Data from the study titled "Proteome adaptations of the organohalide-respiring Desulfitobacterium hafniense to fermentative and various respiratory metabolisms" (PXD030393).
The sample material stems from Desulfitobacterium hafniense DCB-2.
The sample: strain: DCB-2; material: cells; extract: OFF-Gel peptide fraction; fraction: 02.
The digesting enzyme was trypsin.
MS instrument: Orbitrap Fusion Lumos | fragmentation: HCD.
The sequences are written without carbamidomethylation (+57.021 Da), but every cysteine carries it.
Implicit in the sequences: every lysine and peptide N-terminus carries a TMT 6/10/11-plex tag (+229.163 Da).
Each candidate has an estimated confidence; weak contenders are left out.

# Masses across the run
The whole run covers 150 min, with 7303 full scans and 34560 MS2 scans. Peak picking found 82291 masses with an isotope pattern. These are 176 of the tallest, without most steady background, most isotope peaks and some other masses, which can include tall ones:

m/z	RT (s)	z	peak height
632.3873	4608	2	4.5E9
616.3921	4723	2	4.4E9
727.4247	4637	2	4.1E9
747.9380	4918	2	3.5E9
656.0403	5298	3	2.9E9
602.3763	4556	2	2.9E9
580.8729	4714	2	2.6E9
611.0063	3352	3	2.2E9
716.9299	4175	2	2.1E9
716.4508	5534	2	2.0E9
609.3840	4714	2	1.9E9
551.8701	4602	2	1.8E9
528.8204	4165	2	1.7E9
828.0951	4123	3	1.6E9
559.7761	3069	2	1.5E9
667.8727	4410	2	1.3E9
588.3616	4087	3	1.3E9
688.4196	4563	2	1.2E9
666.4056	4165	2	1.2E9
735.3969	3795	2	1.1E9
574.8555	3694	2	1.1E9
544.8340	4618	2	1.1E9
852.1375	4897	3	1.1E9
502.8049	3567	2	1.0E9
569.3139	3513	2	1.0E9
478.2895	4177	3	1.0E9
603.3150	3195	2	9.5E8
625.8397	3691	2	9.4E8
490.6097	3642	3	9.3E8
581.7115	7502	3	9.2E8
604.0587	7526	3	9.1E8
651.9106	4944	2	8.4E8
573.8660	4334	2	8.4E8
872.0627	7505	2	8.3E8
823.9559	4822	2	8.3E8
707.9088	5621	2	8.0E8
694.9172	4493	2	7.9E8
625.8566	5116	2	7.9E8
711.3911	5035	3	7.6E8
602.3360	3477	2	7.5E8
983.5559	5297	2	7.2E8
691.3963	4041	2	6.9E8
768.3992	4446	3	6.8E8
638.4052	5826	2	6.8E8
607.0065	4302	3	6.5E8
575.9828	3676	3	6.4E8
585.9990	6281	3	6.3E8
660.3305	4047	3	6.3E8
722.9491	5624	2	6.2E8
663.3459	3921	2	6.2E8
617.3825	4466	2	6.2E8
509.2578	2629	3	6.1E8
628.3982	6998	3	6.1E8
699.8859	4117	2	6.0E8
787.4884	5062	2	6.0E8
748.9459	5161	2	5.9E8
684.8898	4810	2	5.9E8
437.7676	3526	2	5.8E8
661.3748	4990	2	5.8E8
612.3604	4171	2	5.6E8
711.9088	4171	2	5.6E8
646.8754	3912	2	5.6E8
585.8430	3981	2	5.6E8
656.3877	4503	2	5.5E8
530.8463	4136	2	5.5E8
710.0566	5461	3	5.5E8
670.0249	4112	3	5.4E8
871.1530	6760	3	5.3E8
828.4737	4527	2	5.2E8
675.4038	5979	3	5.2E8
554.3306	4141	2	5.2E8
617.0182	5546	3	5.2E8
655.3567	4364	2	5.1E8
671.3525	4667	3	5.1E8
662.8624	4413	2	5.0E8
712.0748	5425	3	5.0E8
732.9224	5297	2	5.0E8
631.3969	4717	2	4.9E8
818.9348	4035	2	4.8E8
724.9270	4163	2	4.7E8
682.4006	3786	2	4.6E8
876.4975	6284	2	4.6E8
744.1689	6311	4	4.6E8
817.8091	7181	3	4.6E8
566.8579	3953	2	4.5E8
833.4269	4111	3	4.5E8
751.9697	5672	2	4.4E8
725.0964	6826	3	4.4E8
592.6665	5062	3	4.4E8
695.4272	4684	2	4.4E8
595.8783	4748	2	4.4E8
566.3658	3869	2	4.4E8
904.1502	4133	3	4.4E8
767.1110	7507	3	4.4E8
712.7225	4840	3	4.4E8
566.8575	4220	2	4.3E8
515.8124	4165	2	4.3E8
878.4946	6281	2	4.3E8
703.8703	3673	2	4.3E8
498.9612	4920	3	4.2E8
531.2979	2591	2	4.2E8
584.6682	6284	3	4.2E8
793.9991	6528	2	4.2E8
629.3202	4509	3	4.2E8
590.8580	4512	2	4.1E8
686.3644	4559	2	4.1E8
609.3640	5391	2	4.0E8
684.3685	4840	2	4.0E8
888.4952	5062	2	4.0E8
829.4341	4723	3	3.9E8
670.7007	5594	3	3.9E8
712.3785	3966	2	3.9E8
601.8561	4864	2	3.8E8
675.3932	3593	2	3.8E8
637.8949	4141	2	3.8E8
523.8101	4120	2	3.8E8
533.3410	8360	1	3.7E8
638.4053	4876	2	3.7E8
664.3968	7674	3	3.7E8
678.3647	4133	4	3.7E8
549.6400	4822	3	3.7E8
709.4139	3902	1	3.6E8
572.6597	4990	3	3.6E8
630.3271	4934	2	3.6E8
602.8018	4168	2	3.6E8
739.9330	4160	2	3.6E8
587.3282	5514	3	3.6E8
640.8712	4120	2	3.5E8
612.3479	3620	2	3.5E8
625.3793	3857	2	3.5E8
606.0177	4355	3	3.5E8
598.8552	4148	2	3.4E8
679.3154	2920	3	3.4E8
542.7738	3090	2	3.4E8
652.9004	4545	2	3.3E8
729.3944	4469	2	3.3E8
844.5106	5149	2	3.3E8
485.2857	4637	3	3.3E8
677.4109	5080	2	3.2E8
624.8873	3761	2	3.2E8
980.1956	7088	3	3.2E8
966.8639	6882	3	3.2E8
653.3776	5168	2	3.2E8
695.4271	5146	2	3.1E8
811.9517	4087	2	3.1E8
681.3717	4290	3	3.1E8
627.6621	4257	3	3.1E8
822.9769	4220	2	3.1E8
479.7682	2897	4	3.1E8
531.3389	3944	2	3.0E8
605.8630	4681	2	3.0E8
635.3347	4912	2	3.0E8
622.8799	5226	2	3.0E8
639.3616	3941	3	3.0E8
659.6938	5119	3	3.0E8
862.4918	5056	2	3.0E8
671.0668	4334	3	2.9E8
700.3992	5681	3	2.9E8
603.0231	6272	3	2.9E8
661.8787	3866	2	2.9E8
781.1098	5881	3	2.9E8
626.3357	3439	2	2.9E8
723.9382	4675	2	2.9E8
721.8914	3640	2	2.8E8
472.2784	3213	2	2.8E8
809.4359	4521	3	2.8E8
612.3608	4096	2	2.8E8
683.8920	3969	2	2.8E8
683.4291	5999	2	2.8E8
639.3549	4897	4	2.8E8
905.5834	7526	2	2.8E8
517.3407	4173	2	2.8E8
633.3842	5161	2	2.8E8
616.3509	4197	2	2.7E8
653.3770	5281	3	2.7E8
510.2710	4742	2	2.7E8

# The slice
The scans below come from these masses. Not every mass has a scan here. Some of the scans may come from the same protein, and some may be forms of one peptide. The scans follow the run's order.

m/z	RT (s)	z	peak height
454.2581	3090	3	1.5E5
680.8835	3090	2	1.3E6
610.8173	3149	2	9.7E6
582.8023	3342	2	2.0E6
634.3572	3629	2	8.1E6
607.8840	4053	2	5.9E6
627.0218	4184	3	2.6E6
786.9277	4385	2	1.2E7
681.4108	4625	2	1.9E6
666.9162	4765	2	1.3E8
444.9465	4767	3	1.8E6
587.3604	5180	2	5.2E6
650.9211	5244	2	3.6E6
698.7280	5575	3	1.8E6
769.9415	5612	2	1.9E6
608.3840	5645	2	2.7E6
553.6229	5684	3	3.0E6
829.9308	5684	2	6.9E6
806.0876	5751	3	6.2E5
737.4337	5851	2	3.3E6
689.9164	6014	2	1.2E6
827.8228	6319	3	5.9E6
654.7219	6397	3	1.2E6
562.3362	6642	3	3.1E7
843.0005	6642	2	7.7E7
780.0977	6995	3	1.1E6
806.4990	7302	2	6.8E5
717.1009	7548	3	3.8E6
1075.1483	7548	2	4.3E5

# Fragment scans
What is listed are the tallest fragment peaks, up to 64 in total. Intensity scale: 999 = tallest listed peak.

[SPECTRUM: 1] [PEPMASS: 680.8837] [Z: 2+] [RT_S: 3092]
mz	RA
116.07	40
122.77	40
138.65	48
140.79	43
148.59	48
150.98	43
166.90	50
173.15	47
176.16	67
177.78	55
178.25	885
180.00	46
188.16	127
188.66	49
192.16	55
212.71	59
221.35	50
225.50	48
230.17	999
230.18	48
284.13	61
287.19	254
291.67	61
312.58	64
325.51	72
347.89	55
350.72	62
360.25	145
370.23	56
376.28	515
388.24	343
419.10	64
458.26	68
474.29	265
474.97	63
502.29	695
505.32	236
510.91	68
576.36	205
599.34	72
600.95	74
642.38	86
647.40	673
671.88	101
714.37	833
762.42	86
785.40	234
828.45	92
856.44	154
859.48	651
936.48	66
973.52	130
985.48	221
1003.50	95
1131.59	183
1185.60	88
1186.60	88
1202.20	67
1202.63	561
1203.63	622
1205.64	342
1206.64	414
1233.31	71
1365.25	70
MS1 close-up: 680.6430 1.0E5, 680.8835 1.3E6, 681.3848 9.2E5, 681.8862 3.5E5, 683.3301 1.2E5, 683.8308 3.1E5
Sequence: GTNPDAAEK
Confidence: confident
Source protein: UDP-N-acetylmuramoylalanine--D-glutamate ligase (murD, B8FT58)
Ions assigned: 230.17 intact tag, 284.13 int PDA, 287.19 b1, 360.25 a2, 370.23 b2-H2O, 376.28 y1, 388.24 b2, 474.29 a3, 502.29 b3, 505.32 y2, 576.36 y3, 599.34 b4, 647.40 y4, 671.88 parent-H2O++, 714.37 b5, 762.42 y5, 785.40 b6, 828.45 a7, 856.44 b7, 859.48 y6, 973.52 y7, 985.48 b8

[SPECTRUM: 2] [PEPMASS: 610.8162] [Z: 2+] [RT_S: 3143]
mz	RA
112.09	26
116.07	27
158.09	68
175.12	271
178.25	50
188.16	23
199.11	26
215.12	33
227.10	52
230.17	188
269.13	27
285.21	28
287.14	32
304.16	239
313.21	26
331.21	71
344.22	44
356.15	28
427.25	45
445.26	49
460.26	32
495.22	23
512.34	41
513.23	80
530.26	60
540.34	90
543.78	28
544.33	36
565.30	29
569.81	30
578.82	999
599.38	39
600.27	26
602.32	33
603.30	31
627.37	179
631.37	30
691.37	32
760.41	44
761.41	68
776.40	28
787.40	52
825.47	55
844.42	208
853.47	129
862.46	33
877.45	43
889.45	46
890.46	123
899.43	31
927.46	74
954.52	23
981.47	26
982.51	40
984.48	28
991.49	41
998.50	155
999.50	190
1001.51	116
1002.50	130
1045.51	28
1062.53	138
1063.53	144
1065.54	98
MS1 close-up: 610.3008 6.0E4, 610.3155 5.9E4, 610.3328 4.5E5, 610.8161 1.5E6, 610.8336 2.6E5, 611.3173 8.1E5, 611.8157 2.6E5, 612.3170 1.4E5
Sequence: M(ox)GGLSPEER
Confidence: confident
Source protein: Phenylalanine--tRNA ligase alpha subunit (pheS, B8G0L8)
Ions assigned: 112.09 Imm-R-NH3, 158.09 y1-NH3, 175.12 y1, 230.17 intact tag, 287.14 y2-NH3, 304.16 y2, 356.15 int PEE, 427.25 b3-CH4SO, 513.23 y4-NH3, 530.26 y4, 540.34 b4-CH4SO, 578.82 parent-CH4SO++, 600.27 y5-NH3, 627.37 b5-CH4SO, 691.37 b5, 787.40 y7, 844.42 y8, 853.47 b7-CH4SO, 982.51 b8-CH4SO

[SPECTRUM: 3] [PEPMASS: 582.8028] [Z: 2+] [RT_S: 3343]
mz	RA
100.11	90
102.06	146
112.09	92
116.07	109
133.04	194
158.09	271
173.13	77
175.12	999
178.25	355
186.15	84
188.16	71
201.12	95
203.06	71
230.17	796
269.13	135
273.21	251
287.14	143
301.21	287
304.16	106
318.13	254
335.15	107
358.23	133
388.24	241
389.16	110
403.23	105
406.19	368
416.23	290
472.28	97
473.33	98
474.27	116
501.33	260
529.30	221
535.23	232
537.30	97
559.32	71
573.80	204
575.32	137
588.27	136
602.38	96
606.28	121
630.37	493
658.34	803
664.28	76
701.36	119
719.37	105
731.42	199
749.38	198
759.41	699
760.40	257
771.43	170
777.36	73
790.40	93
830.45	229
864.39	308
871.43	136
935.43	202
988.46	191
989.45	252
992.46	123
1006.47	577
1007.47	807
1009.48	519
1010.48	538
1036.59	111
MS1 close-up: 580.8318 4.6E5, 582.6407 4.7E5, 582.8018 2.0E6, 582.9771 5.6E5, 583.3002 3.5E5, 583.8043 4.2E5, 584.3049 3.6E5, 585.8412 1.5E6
Sequence: ASLEEACR
Confidence: confident
Source protein: TPM domain-containing protein (Dhaf_3077, B8G039)
Ions assigned: 102.06 Imm-E, 112.09 Imm-R-NH3, 133.04 Imm-C(cam), 158.09 y1-NH3, 175.12 y1, 230.17 intact tag, 273.21 a1, 301.21 b1, 318.13 y2-NH3, 335.15 y2, 388.24 b2, 389.16 y3-NH3, 406.19 y3, 473.33 a3, 501.33 b3, 535.23 y4, 573.80 parent-H2O++, 602.38 a4, 630.37 b4, 664.28 y5, 731.42 a5, 759.41 b5, 777.36 y6, 830.45 b6, 864.39 y7

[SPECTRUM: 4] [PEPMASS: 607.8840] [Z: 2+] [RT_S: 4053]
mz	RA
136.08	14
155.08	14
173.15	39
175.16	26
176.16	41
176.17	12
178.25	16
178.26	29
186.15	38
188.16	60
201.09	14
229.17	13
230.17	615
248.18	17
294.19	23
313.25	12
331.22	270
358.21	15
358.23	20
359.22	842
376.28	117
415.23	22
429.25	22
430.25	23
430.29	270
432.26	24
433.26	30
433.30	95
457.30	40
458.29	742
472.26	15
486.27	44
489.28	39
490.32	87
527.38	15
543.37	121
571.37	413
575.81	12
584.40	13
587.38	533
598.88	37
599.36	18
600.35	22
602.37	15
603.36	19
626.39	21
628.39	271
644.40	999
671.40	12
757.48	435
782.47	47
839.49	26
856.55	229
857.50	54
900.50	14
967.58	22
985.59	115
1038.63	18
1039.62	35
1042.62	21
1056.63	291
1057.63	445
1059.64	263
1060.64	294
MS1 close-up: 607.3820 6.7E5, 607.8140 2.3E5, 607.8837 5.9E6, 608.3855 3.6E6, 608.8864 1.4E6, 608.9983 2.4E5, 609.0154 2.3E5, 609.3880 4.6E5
Sequence: EVIGPGGK
Confidence: confident
Source protein: Polyribonucleotide nucleotidyltransferase (pnp, B8FR00)
Ions assigned: 155.08 int GP, 230.17 intact tag, 294.19 y4++, 331.22 a1, 359.22 b1, 376.28 y1, 430.29 a2, 433.30 y2, 458.29 b2, 490.32 y3, 543.37 a3, 571.37 b3, 587.38 y4, 598.88 parent-H2O++, 628.39 b4, 644.40 y5, 757.48 y6, 782.47 b6, 839.49 b7, 856.55 y7

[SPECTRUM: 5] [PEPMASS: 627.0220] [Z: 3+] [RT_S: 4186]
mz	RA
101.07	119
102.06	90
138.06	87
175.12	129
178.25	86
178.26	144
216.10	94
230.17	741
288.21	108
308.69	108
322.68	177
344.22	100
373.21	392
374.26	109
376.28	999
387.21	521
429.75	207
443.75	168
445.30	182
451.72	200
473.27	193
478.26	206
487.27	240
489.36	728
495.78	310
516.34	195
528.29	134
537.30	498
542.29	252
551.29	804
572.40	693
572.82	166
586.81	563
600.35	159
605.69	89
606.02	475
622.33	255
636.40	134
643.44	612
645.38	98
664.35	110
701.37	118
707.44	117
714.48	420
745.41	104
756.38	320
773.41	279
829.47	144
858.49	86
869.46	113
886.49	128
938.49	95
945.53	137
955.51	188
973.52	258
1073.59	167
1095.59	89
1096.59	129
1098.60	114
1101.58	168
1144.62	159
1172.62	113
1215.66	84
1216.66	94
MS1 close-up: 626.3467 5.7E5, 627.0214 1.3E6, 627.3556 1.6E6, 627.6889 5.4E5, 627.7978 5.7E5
Sequence: REEELSQAAM(ox)LK
Confidence: confident
Source protein: Phenylalanine--tRNA ligase alpha subunit (pheS, B8G0L8)
Ions assigned: 101.07 Imm-Q, 102.06 Imm-E, 216.10 int SQ, 230.17 intact tag, 322.68 b3++, 376.28 y1, 387.21 b4++, 443.75 b5++, 478.26 b6-H2O++, 487.27 b6++, 489.36 y2, 542.29 b7-H2O++, 551.29 b7++, 572.40 y3-CH4SO, 586.81 b8++, 605.69 parent-CH4SO+++, 622.33 b9++, 636.40 y3, 643.44 y4-CH4SO, 707.44 y4, 714.48 y5-CH4SO, 745.41 a4, 756.38 b4-NH3, 773.41 b4, 858.49 a5, 869.46 b5-NH3, 886.49 b5, 945.53 a6, 955.51 b6-H2O, 973.52 b6, 1073.59 a7, 1101.58 b7, 1144.62 a8, 1172.62 b8

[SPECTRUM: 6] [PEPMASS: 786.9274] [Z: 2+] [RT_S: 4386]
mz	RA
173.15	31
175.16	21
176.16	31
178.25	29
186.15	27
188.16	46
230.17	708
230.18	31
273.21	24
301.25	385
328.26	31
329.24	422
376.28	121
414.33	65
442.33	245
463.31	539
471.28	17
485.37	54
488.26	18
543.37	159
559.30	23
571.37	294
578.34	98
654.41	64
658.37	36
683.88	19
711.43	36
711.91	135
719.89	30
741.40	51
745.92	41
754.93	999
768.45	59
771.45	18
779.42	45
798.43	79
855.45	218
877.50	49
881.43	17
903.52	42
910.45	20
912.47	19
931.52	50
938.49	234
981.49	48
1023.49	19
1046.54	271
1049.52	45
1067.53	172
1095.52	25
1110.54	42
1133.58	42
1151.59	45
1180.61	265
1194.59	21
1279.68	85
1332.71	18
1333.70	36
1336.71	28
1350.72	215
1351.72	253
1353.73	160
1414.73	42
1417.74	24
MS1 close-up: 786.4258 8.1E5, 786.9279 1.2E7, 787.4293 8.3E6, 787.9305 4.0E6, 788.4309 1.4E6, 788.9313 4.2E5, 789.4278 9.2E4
Sequence: VLEM(ox)GGYDSK
Confidence: confident
Source protein: Phenylalanine--tRNA ligase alpha subunit (pheS, B8G0L8)
Ions assigned: 230.17 intact tag, 301.25 a1, 329.24 b1, 376.28 y1, 414.33 a2, 442.33 b2, 463.31 y2, 543.37 a3, 571.37 b3, 578.34 y3, 654.41 b4-CH4SO, 711.43 b5-CH4SO, 741.40 y4, 754.93 parent-CH4SO++, 768.45 b6-CH4SO, 798.43 y5, 855.45 y6, 931.52 b7-CH4SO, 938.49 y7-CH4SO, 1046.54 b8-CH4SO, 1067.53 y8-CH4SO, 1110.54 b8, 1133.58 b9-CH4SO, 1180.61 y9-CH4SO

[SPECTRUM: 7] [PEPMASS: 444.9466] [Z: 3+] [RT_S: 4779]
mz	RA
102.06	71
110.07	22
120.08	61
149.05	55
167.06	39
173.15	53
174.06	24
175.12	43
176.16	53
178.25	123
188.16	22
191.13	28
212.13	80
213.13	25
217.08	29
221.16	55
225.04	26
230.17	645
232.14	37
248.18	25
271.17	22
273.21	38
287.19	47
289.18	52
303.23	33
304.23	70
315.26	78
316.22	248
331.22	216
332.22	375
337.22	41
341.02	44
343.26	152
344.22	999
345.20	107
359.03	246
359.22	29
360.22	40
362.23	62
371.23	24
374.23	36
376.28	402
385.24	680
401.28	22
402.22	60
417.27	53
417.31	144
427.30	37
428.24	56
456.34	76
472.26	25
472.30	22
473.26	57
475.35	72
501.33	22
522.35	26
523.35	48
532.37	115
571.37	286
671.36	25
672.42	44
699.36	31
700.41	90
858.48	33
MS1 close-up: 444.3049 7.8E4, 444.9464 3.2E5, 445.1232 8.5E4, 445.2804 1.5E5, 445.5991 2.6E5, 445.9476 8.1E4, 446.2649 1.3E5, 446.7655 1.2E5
Sequence: IIDETGVK
Confidence: confident
Source protein: Polyribonucleotide nucleotidyltransferase (pnp, B8FR00)
Ions assigned: 102.06 Imm-E, 230.17 intact tag, 315.26 a1, 343.26 b1, 376.28 y1, 456.34 b2, 475.35 y2, 532.37 y3, 571.37 b3, 672.42 a4, 700.41 b4, 858.48 b6

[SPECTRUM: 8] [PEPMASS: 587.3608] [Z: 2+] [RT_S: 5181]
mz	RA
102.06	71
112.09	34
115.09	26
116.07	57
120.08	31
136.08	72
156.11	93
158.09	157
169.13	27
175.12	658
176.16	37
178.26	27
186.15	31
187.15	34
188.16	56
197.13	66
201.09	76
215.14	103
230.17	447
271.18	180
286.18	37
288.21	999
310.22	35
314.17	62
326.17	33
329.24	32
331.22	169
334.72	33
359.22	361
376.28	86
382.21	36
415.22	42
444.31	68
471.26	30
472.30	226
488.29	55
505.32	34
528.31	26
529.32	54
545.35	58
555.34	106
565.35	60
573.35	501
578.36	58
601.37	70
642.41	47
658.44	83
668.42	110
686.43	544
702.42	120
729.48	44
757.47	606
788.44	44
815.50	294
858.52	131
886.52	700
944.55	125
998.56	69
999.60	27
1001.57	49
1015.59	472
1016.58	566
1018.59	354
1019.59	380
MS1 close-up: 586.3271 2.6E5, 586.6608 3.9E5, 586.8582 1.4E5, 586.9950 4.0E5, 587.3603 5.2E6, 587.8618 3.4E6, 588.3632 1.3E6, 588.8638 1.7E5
Sequence: ELTLAEIR
Confidence: confident
Source protein: Peptidase U32 (Dhaf_3558, B8FQB5)
Ions assigned: 102.06 Imm-E, 112.09 Imm-R-NH3, 158.09 y1-NH3, 175.12 y1, 187.15 int LT-CO, 197.13 int LT-H2O, 201.09 int AE, 215.14 int LT, 230.17 intact tag, 271.18 y2-NH3, 286.18 int TLA, 288.21 y2, 314.17 int LAE, 331.22 a1, 359.22 b1, 415.22 int TLAE, 444.31 a2, 471.26 y4-NH3, 472.30 b2, 488.29 y4, 545.35 a3, 555.34 b3-H2O, 573.35 b3, 578.36 parent-H2O++, 601.37 y5, 658.44 a4, 668.42 b4-H2O, 686.43 b4, 702.42 y6, 729.48 a5, 757.47 b5, 815.50 y7, 858.52 a6, 886.52 b6, 999.60 b7

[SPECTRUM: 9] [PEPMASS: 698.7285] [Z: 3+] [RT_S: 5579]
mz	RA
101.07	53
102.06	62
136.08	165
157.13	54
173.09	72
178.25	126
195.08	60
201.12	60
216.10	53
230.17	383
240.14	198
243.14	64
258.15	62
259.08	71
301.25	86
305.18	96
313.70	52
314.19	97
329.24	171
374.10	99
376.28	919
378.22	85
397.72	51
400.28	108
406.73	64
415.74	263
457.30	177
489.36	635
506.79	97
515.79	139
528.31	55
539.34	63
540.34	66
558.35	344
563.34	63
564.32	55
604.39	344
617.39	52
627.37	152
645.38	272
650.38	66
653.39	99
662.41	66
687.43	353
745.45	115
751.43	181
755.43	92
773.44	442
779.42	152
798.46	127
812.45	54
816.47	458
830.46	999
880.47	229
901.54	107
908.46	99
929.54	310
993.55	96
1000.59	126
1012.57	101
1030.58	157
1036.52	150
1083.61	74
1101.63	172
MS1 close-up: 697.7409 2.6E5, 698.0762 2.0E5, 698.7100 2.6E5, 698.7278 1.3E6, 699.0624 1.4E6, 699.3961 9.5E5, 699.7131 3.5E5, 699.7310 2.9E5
Sequence: VAGTSQGVTALQ(deam)M(ox)DIK
Confidence: confident
Source protein: Polyribonucleotide nucleotidyltransferase (pnp, B8FR00)
Ions assigned: 101.07 Imm-Q, 173.09 int TA, 201.12 int VT, 216.10 int SQ, 230.17 intact tag, 240.14 int GVT-H2O, 243.14 int LQ(deam), 258.15 int GVT, 301.25 a1, 329.24 b1, 376.28 y1, 400.28 b2, 457.30 b3, 489.36 y2, 540.34 b4-H2O, 558.35 b4, 604.39 y3, 617.39 a5, 627.37 b5-H2O, 645.38 b5, 687.43 y4-CH4SO, 745.45 a6, 751.43 y4, 755.43 b6-H2O, 773.44 b6, 812.45 b7-H2O, 816.47 y5-CH4SO, 830.46 b7, 880.47 y5, 901.54 a8, 929.54 b8, 993.55 y6, 1000.59 y7-CH4SO, 1012.57 b9-H2O, 1030.58 b9, 1083.61 b10-H2O, 1101.63 b10

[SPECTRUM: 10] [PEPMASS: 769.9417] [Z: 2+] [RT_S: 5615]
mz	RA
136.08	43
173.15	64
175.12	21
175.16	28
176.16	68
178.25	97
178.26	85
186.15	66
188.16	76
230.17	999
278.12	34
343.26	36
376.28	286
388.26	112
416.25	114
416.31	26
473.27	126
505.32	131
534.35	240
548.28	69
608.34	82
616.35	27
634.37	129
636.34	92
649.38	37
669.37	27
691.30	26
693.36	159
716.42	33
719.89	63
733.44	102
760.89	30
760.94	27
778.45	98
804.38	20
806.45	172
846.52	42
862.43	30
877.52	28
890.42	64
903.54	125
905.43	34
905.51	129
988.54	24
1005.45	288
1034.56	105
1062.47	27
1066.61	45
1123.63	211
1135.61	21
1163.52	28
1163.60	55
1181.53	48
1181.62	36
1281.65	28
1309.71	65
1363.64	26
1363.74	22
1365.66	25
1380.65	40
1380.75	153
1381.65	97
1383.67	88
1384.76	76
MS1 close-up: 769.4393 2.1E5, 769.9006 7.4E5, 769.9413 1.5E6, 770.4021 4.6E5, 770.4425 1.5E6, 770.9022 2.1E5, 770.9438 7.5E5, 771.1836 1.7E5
Sequence: WGYGLVEEK
Confidence: confident
Source protein: Peptidase U32 (Dhaf_3558, B8FQB5)
Ions assigned: 136.08 Imm-Y, 230.17 intact tag, 278.12 int GYG, 376.28 y1, 388.26 a1, 416.25 b1, 473.27 b2, 505.32 y2, 608.34 a3, 616.35 y3-H2O, 634.37 y3, 636.34 b3, 693.36 b4, 733.44 y4, 760.94 parent-H2O++, 778.45 a5, 806.45 b5, 846.52 y5, 877.52 a6, 903.54 y6, 905.51 b6, 1034.56 b7, 1066.61 y7, 1123.63 y8, 1135.61 a8, 1163.60 b8

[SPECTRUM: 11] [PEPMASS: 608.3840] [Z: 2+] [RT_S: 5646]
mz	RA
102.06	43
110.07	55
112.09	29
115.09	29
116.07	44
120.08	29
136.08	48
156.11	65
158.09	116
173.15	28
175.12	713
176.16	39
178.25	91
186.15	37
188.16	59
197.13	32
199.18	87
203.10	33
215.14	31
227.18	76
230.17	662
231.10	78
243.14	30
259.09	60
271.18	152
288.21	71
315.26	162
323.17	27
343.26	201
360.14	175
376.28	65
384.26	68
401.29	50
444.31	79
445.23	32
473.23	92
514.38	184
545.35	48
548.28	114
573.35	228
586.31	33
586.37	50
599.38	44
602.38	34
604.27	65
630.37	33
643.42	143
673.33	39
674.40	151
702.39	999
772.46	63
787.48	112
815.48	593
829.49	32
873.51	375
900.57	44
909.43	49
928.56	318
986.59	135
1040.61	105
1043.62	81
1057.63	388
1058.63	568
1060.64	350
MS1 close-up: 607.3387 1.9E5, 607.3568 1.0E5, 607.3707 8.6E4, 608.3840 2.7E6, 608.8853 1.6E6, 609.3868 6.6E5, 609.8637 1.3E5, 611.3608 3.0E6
Sequence: ITEEILLR
Confidence: confident
Source protein: Phenylalanine--tRNA ligase alpha subunit (pheS, B8G0L8)
Ions assigned: 102.06 Imm-E, 112.09 Imm-R-NH3, 158.09 y1-NH3, 175.12 y1, 199.18 int IL-CO, 203.10 int TE-CO, 215.14 int EI-CO, 227.18 int IL, 230.17 intact tag, 231.10 int TE, 243.14 int EI, 259.09 int EE, 271.18 y2-NH3, 288.21 y2, 315.26 a1, 343.26 b1, 360.14 int TEE, 384.26 y3-NH3, 401.29 y3, 444.31 b2, 473.23 int TEEI, 514.38 y4, 545.35 a3, 573.35 b3, 599.38 parent-H2O++, 643.42 y5, 674.40 a4, 702.39 b4, 772.46 y6, 787.48 a5, 815.48 b5, 873.51 y7, 900.57 a6, 928.56 b6

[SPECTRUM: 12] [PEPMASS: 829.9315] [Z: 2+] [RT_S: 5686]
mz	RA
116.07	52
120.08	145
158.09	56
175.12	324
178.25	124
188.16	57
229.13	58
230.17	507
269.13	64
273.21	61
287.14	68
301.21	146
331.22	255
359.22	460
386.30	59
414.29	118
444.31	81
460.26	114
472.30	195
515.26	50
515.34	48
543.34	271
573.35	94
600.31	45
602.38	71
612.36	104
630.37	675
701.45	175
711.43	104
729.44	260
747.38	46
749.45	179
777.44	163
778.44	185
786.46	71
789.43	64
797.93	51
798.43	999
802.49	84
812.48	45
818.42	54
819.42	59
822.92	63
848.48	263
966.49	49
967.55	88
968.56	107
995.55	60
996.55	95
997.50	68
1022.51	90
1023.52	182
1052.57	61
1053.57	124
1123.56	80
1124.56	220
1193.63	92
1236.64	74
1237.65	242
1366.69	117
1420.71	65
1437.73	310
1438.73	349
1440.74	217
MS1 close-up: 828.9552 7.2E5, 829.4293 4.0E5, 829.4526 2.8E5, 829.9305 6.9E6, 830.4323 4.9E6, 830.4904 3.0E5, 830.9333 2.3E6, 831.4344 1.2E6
Sequence: ELTGFAFGM(ox)GVER
Confidence: confident
Source protein: Phenylalanine--tRNA ligase alpha subunit (pheS, B8G0L8)
Ions assigned: 120.08 Imm-F, 158.09 y1-NH3, 175.12 y1, 230.17 intact tag, 287.14 y2-NH3, 331.22 a1, 359.22 b1, 444.31 a2, 460.26 y4, 472.30 b2, 573.35 b3, 600.31 y6-CH4SO, 602.38 a4, 612.36 b4-H2O, 630.37 b4, 747.38 y7-CH4SO, 749.45 a5, 777.44 b5, 797.93 parent-CH4SO++, 818.42 y8-CH4SO, 848.48 b6, 967.55 a7, 968.56 a7 13C, 995.55 b7, 1022.51 y10-CH4SO, 1052.57 b8, 1123.56 y11-CH4SO, 1236.64 y12-CH4SO

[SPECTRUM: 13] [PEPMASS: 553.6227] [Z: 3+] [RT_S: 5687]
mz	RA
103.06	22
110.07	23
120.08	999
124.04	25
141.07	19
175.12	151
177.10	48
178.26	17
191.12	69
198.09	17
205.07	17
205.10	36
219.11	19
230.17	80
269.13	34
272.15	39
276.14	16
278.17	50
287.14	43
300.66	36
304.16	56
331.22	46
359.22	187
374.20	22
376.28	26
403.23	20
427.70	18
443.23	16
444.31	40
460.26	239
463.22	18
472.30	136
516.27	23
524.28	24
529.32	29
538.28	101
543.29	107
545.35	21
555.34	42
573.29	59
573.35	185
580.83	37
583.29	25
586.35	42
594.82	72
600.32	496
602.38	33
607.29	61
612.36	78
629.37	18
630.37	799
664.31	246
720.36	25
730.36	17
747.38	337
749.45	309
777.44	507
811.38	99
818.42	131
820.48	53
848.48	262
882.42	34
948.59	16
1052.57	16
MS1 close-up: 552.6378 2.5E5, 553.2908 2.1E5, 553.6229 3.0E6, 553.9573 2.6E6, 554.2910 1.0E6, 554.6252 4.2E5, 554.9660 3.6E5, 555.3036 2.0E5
Same neutral mass as scan 12, in a different charge state and at about the same time. Recurring here: scan 12's b2, b3, b4, b5, b6, b8, y1 and y4.
Sequence: ELTGFAFGM(ox)GVER
Confidence: confident
Source protein: Phenylalanine--tRNA ligase alpha subunit (pheS, B8G0L8)
Ions assigned: 120.08 Imm-F, 175.12 y1, 177.10 int GF-CO, 191.12 int FA-CO, 205.07 int GM(ox), 205.10 int GF, 219.11 int FA, 230.17 intact tag, 276.14 int GFA, 287.14 y2-NH3, 304.16 y2, 331.22 a1, 359.22 b1, 403.23 y3, 443.23 y4-NH3, 444.31 a2, 460.26 y4, 472.30 b2, 543.29 y5-CH4SO, 545.35 a3, 555.34 b3-H2O, 573.35 b3, 600.32 y6-CH4SO, 602.38 a4, 607.29 y5, 612.36 b4-H2O, 630.37 b4, 664.31 y6, 747.38 y7-CH4SO, 749.45 a5, 777.44 b5, 811.38 y7, 818.42 y8-CH4SO, 820.48 a6, 848.48 b6, 882.42 y8, 1052.57 b8

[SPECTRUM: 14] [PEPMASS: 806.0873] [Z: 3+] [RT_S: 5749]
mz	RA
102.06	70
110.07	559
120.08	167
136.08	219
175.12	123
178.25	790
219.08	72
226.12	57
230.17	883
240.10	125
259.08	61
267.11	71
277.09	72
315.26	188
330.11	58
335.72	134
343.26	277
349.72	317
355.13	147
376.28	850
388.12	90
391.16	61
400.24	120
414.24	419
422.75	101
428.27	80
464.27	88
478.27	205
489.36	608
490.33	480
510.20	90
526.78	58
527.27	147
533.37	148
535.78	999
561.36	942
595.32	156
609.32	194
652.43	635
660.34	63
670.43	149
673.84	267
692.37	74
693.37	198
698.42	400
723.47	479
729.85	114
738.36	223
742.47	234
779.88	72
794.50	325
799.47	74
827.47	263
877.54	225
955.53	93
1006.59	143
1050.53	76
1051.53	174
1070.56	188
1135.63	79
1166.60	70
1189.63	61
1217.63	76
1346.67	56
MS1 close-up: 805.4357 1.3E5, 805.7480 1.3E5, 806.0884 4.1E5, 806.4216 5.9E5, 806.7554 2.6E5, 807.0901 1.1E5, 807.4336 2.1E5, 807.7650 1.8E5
Sequence: IFAHEQDFEEM(ox)AAYLK
Confidence: confident
Source protein: Peptidase U32 (Dhaf_3558, B8FQB5)
Ions assigned: 102.06 Imm-E, 110.07 Imm-H, 120.08 Imm-F, 136.08 Imm-Y, 219.08 int M(ox)A, 230.17 intact tag, 259.08 int EM(ox)-H2O, 267.11 int HE, 277.09 int EM(ox), 315.26 a1, 343.26 b1, 349.72 b4++, 376.28 y1, 391.16 int QDF, 414.24 b5++, 478.27 b6++, 489.36 y2, 490.33 b2, 510.20 int HEQD, 526.78 b7-H2O++, 527.27 b7-NH3++, 533.37 a3, 535.78 b7++, 561.36 b3, 609.32 b8++, 652.43 y3, 670.43 a4, 673.84 b9++, 698.42 b4, 723.47 y4, 729.85 b10-NH3++, 738.36 b10++, 794.50 y5, 799.47 a5, 827.47 b5, 877.54 y6-CH4SO, 955.53 b6, 1006.59 y7-CH4SO, 1070.56 b7, 1135.63 y8-CH4SO, 1189.63 a8, 1217.63 b8, 1346.67 b9

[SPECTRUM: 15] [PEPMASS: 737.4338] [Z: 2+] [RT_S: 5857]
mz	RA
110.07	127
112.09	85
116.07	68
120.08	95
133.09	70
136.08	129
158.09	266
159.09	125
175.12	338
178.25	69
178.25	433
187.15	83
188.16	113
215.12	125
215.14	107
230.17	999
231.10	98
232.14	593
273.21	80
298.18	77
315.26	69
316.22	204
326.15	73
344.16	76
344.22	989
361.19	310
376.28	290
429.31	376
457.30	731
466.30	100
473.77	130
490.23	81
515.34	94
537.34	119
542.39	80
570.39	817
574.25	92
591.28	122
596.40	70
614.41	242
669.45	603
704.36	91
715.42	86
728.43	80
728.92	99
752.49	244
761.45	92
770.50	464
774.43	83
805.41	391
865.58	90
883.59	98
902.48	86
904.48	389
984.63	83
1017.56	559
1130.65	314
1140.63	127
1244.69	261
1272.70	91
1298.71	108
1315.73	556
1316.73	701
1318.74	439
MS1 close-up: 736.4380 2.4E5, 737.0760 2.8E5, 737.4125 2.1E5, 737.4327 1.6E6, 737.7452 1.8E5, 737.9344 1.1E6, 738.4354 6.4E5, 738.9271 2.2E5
Sequence: NILVTITEEGR
Confidence: confident
Source protein: Transcriptional regulator, MarR family (Dhaf_2360, B8FTF6)
Ions assigned: 112.09 Imm-R-NH3, 158.09 y1-NH3, 175.12 y1, 187.15 int TI-CO, 215.12 y2-NH3, 215.14 int TI, 230.17 intact tag, 231.10 int TE, 232.14 y2, 316.22 a1, 344.16 y3-NH3, 344.22 b1, 361.19 y3, 429.31 a2, 457.30 b2, 490.23 y4, 542.39 a3, 570.39 b3, 574.25 y5-NH3, 591.28 y5, 669.45 b4, 704.36 y6, 728.43 parent-H2O++, 728.92 parent-NH3++, 752.49 b5-H2O, 770.50 b5, 805.41 y7, 865.58 b6-H2O, 883.59 b6, 904.48 y8, 984.63 b7, 1017.56 y9, 1130.65 y10

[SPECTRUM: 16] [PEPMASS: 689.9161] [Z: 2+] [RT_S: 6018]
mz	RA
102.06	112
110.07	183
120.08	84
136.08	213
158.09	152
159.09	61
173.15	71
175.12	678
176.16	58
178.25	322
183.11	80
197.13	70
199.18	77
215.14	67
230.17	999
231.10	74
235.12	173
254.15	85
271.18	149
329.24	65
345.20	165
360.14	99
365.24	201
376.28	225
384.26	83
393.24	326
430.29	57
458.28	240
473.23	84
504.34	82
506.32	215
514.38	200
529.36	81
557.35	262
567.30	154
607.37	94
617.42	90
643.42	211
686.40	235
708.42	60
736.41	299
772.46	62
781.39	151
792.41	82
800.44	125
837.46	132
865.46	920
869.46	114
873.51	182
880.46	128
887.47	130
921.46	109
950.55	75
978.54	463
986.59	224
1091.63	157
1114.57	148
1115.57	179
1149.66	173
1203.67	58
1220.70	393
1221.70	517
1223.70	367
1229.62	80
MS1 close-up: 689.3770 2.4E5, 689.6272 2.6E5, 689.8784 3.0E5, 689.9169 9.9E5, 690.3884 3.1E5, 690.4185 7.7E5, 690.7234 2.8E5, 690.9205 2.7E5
Compared with scan 11, the neutral mass is about 163.06 Da heavier. The peaks in common include scan 11's y1, y4, y5, y6 and y7. Moved by the same mass: scan 11's b1 to 506.32 (b2 here), b2 to 607.37 (b3 here), b3 to 736.41 (b4 here), b4 to 865.46 (b5 here), b5 to 978.54 (b6 here).
Sequence: YITEEILLR
Confidence: confident
Source protein: Phenylalanine--tRNA ligase alpha subunit (pheS, B8G0L8)
Ions assigned: 102.06 Imm-E, 136.08 Imm-Y, 158.09 y1-NH3, 175.12 y1, 230.17 intact tag, 271.18 y2-NH3, 360.14 int TEE, 365.24 a1, 384.26 y3-NH3, 393.24 b1, 473.23 int ITEE, 506.32 b2, 514.38 y4, 607.37 b3, 643.42 y5, 708.42 a4, 736.41 b4, 772.46 y6, 837.46 a5, 865.46 b5, 873.51 y7, 950.55 a6, 978.54 b6, 986.59 y8, 1091.63 b7

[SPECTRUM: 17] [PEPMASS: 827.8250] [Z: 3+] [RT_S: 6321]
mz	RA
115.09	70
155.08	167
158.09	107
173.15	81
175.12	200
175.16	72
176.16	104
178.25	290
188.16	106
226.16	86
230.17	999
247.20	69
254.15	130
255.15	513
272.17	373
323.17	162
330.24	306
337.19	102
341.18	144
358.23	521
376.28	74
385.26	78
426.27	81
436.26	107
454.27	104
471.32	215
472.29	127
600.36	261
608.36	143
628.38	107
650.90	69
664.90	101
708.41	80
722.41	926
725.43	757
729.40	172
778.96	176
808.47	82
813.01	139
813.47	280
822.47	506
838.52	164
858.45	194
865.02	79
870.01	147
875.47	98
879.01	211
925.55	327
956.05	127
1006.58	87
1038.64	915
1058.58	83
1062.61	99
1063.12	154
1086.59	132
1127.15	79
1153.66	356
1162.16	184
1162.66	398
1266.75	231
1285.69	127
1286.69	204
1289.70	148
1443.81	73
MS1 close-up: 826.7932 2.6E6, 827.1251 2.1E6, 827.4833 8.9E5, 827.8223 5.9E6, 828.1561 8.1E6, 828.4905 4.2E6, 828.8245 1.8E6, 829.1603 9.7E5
Sequence: QLEEEKLDISLPGVSLPR
Confidence: confident
Source protein: Phenylalanine--tRNA ligase alpha subunit (pheS, B8G0L8)
Ions assigned: 155.08 int PG, 158.09 y1-NH3, 175.12 y1, 230.17 intact tag, 254.15 int PGV, 255.15 y2-NH3, 272.17 y2, 330.24 a1, 341.18 int PGVS, 358.23 b1, 385.26 y3, 454.27 int PGVSL, 471.32 b2, 472.29 y4, 600.36 b3, 608.36 b6++, 628.38 y6, 664.90 b7++, 708.41 y7-NH3, 722.41 b8++, 725.43 y7, 729.40 b4, 778.96 b9++, 813.47 b10-H2O++, 822.47 b10++, 838.52 y8, 858.45 b5, 870.01 b11-H2O++, 879.01 b11++, 925.55 y9, 956.05 b13++, 1038.64 y10, 1062.61 y17++, 1063.12 y17++ 13C, 1153.66 y11, 1266.75 y12, 1443.81 b8

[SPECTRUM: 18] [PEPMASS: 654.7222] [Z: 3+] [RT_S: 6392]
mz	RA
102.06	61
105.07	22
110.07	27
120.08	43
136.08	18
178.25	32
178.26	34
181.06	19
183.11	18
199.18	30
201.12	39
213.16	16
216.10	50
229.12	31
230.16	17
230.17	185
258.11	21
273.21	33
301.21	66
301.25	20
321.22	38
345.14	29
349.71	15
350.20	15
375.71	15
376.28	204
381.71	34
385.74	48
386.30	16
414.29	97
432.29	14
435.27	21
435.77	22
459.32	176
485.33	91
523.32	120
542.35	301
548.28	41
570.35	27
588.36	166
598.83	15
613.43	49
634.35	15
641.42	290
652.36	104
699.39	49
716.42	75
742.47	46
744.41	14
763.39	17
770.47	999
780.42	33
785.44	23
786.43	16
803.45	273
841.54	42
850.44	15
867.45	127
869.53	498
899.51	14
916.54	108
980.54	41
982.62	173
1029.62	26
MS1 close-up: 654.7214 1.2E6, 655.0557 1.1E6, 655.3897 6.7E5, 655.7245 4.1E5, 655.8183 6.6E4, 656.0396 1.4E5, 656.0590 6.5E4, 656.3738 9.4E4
Sequence: ALAGVEVIISQEM(ox)K
Confidence: confident
Source protein: GTP cyclohydrolase 1 type 2 homolog (Dhaf_4214, B8FTX9)
Ions assigned: 102.06 Imm-E, 183.11 int IS-H2O, 201.12 int IS, 213.16 int VI, 216.10 int SQ, 229.12 int VE, 230.17 intact tag, 258.11 int QE, 273.21 a1, 301.21 b1, 345.14 int SQE, 376.28 y1, 381.71 y4-H2O++, 386.30 a2, 414.29 b2, 459.32 y2-CH4SO, 485.33 b3, 523.32 y2, 542.35 b4, 588.36 y3-CH4SO, 613.43 a5, 634.35 y3-H2O, 641.42 b5, 652.36 y3, 716.42 y4-CH4SO, 742.47 a6, 763.39 y4-NH3, 770.47 b6, 780.42 y4, 803.45 y5-CH4SO, 841.54 a7, 867.45 y5, 869.53 b7, 916.54 y6-CH4SO, 980.54 y6, 982.62 b8, 1029.62 y7-CH4SO

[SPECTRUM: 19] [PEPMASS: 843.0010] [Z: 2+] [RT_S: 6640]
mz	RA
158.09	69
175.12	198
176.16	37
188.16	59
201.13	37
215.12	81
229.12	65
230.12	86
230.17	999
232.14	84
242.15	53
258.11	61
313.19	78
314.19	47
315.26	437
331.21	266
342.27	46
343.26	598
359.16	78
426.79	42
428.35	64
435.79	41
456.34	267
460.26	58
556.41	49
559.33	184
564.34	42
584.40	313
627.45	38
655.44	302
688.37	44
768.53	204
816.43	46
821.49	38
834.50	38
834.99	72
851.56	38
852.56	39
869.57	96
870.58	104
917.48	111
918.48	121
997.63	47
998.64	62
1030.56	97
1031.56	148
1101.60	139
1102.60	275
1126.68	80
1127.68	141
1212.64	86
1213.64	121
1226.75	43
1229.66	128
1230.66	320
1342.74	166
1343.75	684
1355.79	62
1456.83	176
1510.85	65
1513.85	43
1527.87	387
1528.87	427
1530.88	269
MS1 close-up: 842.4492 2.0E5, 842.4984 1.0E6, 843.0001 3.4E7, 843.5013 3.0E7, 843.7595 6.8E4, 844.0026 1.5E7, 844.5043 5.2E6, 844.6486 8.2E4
Sequence: IIQALTQEVEVGR
Confidence: confident
Source protein: Polyribonucleotide nucleotidyltransferase (pnp, B8FR00)
Ions assigned: 158.09 y1-NH3, 175.12 y1, 201.13 int EV-CO, 215.12 y2-NH3, 229.12 int EV, 230.12 int TQ, 230.17 intact tag, 232.14 y2, 242.15 int IQ, 258.11 int QE, 313.19 int IQA, 314.19 y3-NH3, 315.26 a1, 331.21 y3, 343.26 b1, 359.16 int TQE, 428.35 a2, 456.34 b2, 460.26 y4, 556.41 a3, 559.33 y5, 584.40 b3, 627.45 a4, 655.44 b4, 688.37 y6, 768.53 b5, 816.43 y7, 851.56 b6-H2O, 852.56 b6-H2O 13C, 869.57 b6, 870.58 b6 13C, 917.48 y8, 918.48 y8 13C, 997.63 b7, 1030.56 y9, 1101.60 y10, 1126.68 b8, 1212.64 y11-NH3, 1229.66 y11, 1342.74 y12

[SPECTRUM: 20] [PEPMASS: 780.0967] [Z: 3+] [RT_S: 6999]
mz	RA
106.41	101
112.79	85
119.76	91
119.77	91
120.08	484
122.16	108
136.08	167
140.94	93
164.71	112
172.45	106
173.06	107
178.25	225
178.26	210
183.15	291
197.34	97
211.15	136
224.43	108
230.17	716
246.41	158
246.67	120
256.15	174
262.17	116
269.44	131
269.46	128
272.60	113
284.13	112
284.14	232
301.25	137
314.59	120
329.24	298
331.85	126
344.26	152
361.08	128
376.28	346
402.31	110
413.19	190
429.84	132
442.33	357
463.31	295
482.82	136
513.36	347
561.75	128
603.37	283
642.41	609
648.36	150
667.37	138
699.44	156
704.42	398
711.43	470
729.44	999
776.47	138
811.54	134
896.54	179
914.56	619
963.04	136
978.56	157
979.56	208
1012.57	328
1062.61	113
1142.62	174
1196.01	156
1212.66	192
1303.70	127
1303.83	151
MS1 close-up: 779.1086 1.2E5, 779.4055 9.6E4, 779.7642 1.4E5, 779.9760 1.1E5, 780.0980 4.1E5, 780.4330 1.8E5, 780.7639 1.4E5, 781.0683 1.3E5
Sequence: no peptide assigned

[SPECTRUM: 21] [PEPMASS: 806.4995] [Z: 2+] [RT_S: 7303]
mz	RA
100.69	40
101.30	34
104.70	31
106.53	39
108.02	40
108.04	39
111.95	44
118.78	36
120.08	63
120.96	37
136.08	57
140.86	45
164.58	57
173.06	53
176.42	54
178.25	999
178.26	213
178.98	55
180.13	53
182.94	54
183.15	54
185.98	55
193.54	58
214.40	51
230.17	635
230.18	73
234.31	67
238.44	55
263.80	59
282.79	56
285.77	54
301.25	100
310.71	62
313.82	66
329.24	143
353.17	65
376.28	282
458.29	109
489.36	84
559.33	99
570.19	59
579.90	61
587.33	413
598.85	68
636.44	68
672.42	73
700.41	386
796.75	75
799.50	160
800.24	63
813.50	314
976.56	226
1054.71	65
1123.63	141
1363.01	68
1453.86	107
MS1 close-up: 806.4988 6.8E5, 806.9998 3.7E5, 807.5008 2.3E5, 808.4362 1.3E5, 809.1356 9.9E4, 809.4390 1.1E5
Sequence: VEEIIYFIK
Confidence: confident
Source protein: Transcriptional regulator, AraC family (Dhaf_4320, B8FUQ5)
Ions assigned: 120.08 Imm-F, 136.08 Imm-Y, 230.17 intact tag, 301.25 a1, 329.24 b1, 376.28 y1, 458.29 b2, 489.36 y2, 559.33 a3, 587.33 b3, 636.44 y3, 672.42 a4, 700.41 b4, 799.50 y4, 813.50 b5, 976.56 b6, 1123.63 b7

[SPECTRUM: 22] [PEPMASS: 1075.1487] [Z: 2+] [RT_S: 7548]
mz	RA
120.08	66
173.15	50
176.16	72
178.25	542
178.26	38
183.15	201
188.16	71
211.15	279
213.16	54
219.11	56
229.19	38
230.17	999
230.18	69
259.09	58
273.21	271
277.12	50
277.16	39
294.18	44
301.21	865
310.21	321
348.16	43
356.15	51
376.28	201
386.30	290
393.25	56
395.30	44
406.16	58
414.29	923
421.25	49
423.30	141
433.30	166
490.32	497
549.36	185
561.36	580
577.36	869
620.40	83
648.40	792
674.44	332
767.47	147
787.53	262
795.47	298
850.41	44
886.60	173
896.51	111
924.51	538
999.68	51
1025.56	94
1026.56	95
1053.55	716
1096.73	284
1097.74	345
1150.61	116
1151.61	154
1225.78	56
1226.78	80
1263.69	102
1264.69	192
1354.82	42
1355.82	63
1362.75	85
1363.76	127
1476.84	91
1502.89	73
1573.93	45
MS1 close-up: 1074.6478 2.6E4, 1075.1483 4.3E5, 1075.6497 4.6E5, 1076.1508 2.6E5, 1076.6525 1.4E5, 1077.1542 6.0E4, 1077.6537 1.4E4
Sequence: ALYAFEEPIVLIAGGK
Confidence: confident
Source protein: UDP-N-acetylmuramoylalanine--D-glutamate ligase (murD, B8FT58)
Ions assigned: 120.08 Imm-F, 183.15 int PI-CO, 211.15 int PI, 213.16 int IV, 219.11 int AF, 230.17 intact tag, 259.09 int EE, 273.21 a1, 277.12 int FE, 277.16 int LY, 301.21 b1, 310.21 int PIV, 348.16 int AFE, 356.15 int EEP, 376.28 y1, 386.30 a2, 406.16 int FEE, 414.29 b2, 423.30 int PIVL, 433.30 y2, 490.32 y3, 549.36 a3, 561.36 y4, 577.36 b3, 620.40 a4, 648.40 b4, 674.44 y5, 767.47 a5, 787.53 y6, 795.47 b5, 886.60 y7, 896.51 a6, 924.51 b6, 999.68 y8, 1025.56 a7, 1026.56 a7 13C, 1053.55 b7, 1096.73 y9, 1097.74 y9 13C, 1150.61 b8, 1151.61 b8 13C, 1225.78 y10, 1226.78 y10 13C, 1263.69 b9, 1354.82 y11, 1355.82 y11 13C, 1362.75 b10, 1363.76 b10 13C

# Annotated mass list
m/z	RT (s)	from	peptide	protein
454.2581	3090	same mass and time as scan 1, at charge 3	GTNPDAAEK	murD
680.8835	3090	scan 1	GTNPDAAEK	murD
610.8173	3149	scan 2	M(ox)GGLSPEER	pheS
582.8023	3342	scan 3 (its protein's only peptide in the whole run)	ASLEEACR	TPM domain-containing protein (B8G039) (rests on one peptide)
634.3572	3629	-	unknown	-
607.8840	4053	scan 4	EVIGPGGK	pnp
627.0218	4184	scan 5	REEELSQAAM(ox)LK	pheS
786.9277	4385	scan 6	VLEM(ox)GGYDSK	pheS
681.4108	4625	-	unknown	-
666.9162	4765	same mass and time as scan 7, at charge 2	IIDETGVK	pnp
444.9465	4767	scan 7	IIDETGVK	pnp
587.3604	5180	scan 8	ELTLAEIR	Peptidase U32 (B8FQB5)
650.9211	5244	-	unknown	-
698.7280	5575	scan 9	VAGTSQGVTALQ(deam)M(ox)DIK	pnp
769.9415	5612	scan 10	WGYGLVEEK	Peptidase U32 (B8FQB5)
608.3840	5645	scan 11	ITEEILLR	pheS
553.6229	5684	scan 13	ELTGFAFGM(ox)GVER	pheS
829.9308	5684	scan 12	ELTGFAFGM(ox)GVER	pheS
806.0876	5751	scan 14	IFAHEQDFEEM(ox)AAYLK	Peptidase U32 (B8FQB5)
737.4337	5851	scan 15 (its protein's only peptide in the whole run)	NILVTITEEGR	Transcriptional regulator, MarR family (B8FTF6) (rests on one peptide)
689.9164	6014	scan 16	YITEEILLR	pheS
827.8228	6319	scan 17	QLEEEKLDISLPGVSLPR	pheS
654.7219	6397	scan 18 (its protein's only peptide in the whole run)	ALAGVEVIISQEM(ox)K	GTP cyclohydrolase 1 type 2 homolog (B8FTX9) (rests on one peptide)
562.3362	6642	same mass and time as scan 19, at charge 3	IIQALTQEVEVGR	pnp
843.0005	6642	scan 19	IIQALTQEVEVGR	pnp
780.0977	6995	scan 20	unknown	-
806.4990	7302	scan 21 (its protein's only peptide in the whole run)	VEEIIYFIK	Transcriptional regulator, AraC family (B8FUQ5) (rests on one peptide)
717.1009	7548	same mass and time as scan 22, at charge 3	ALYAFEEPIVLIAGGK	murD
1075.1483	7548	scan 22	ALYAFEEPIVLIAGGK	murD

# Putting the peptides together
- Scans 1 and 22: 2 peptides of UDP-N-acetylmuramoylalanine--D-glutamate ligase (murD, B8FT58). These scans cover residues 331-355 of its 454 residues.
- Scans 2, 5, 6, 11, 12, 13, 16 and 17: 7 peptides of Phenylalanine--tRNA ligase alpha subunit (pheS, B8G0L8). These scans cover residues 46-54, 75-104, 160-168 and 293-315 of its 340 residues.
- Scans 4, 7, 9 and 19: 4 peptides of Polyribonucleotide nucleotidyltransferase (pnp, B8FR00). These scans cover residues 500-515, 572-579, 584-591 and 616-628 of its 723 residues.
- Scans 8, 10 and 14: 3 peptides of Peptidase U32 (Dhaf_3558, B8FQB5). These scans cover residues 74-89, 149-156 and 204-212 of its 430 residues.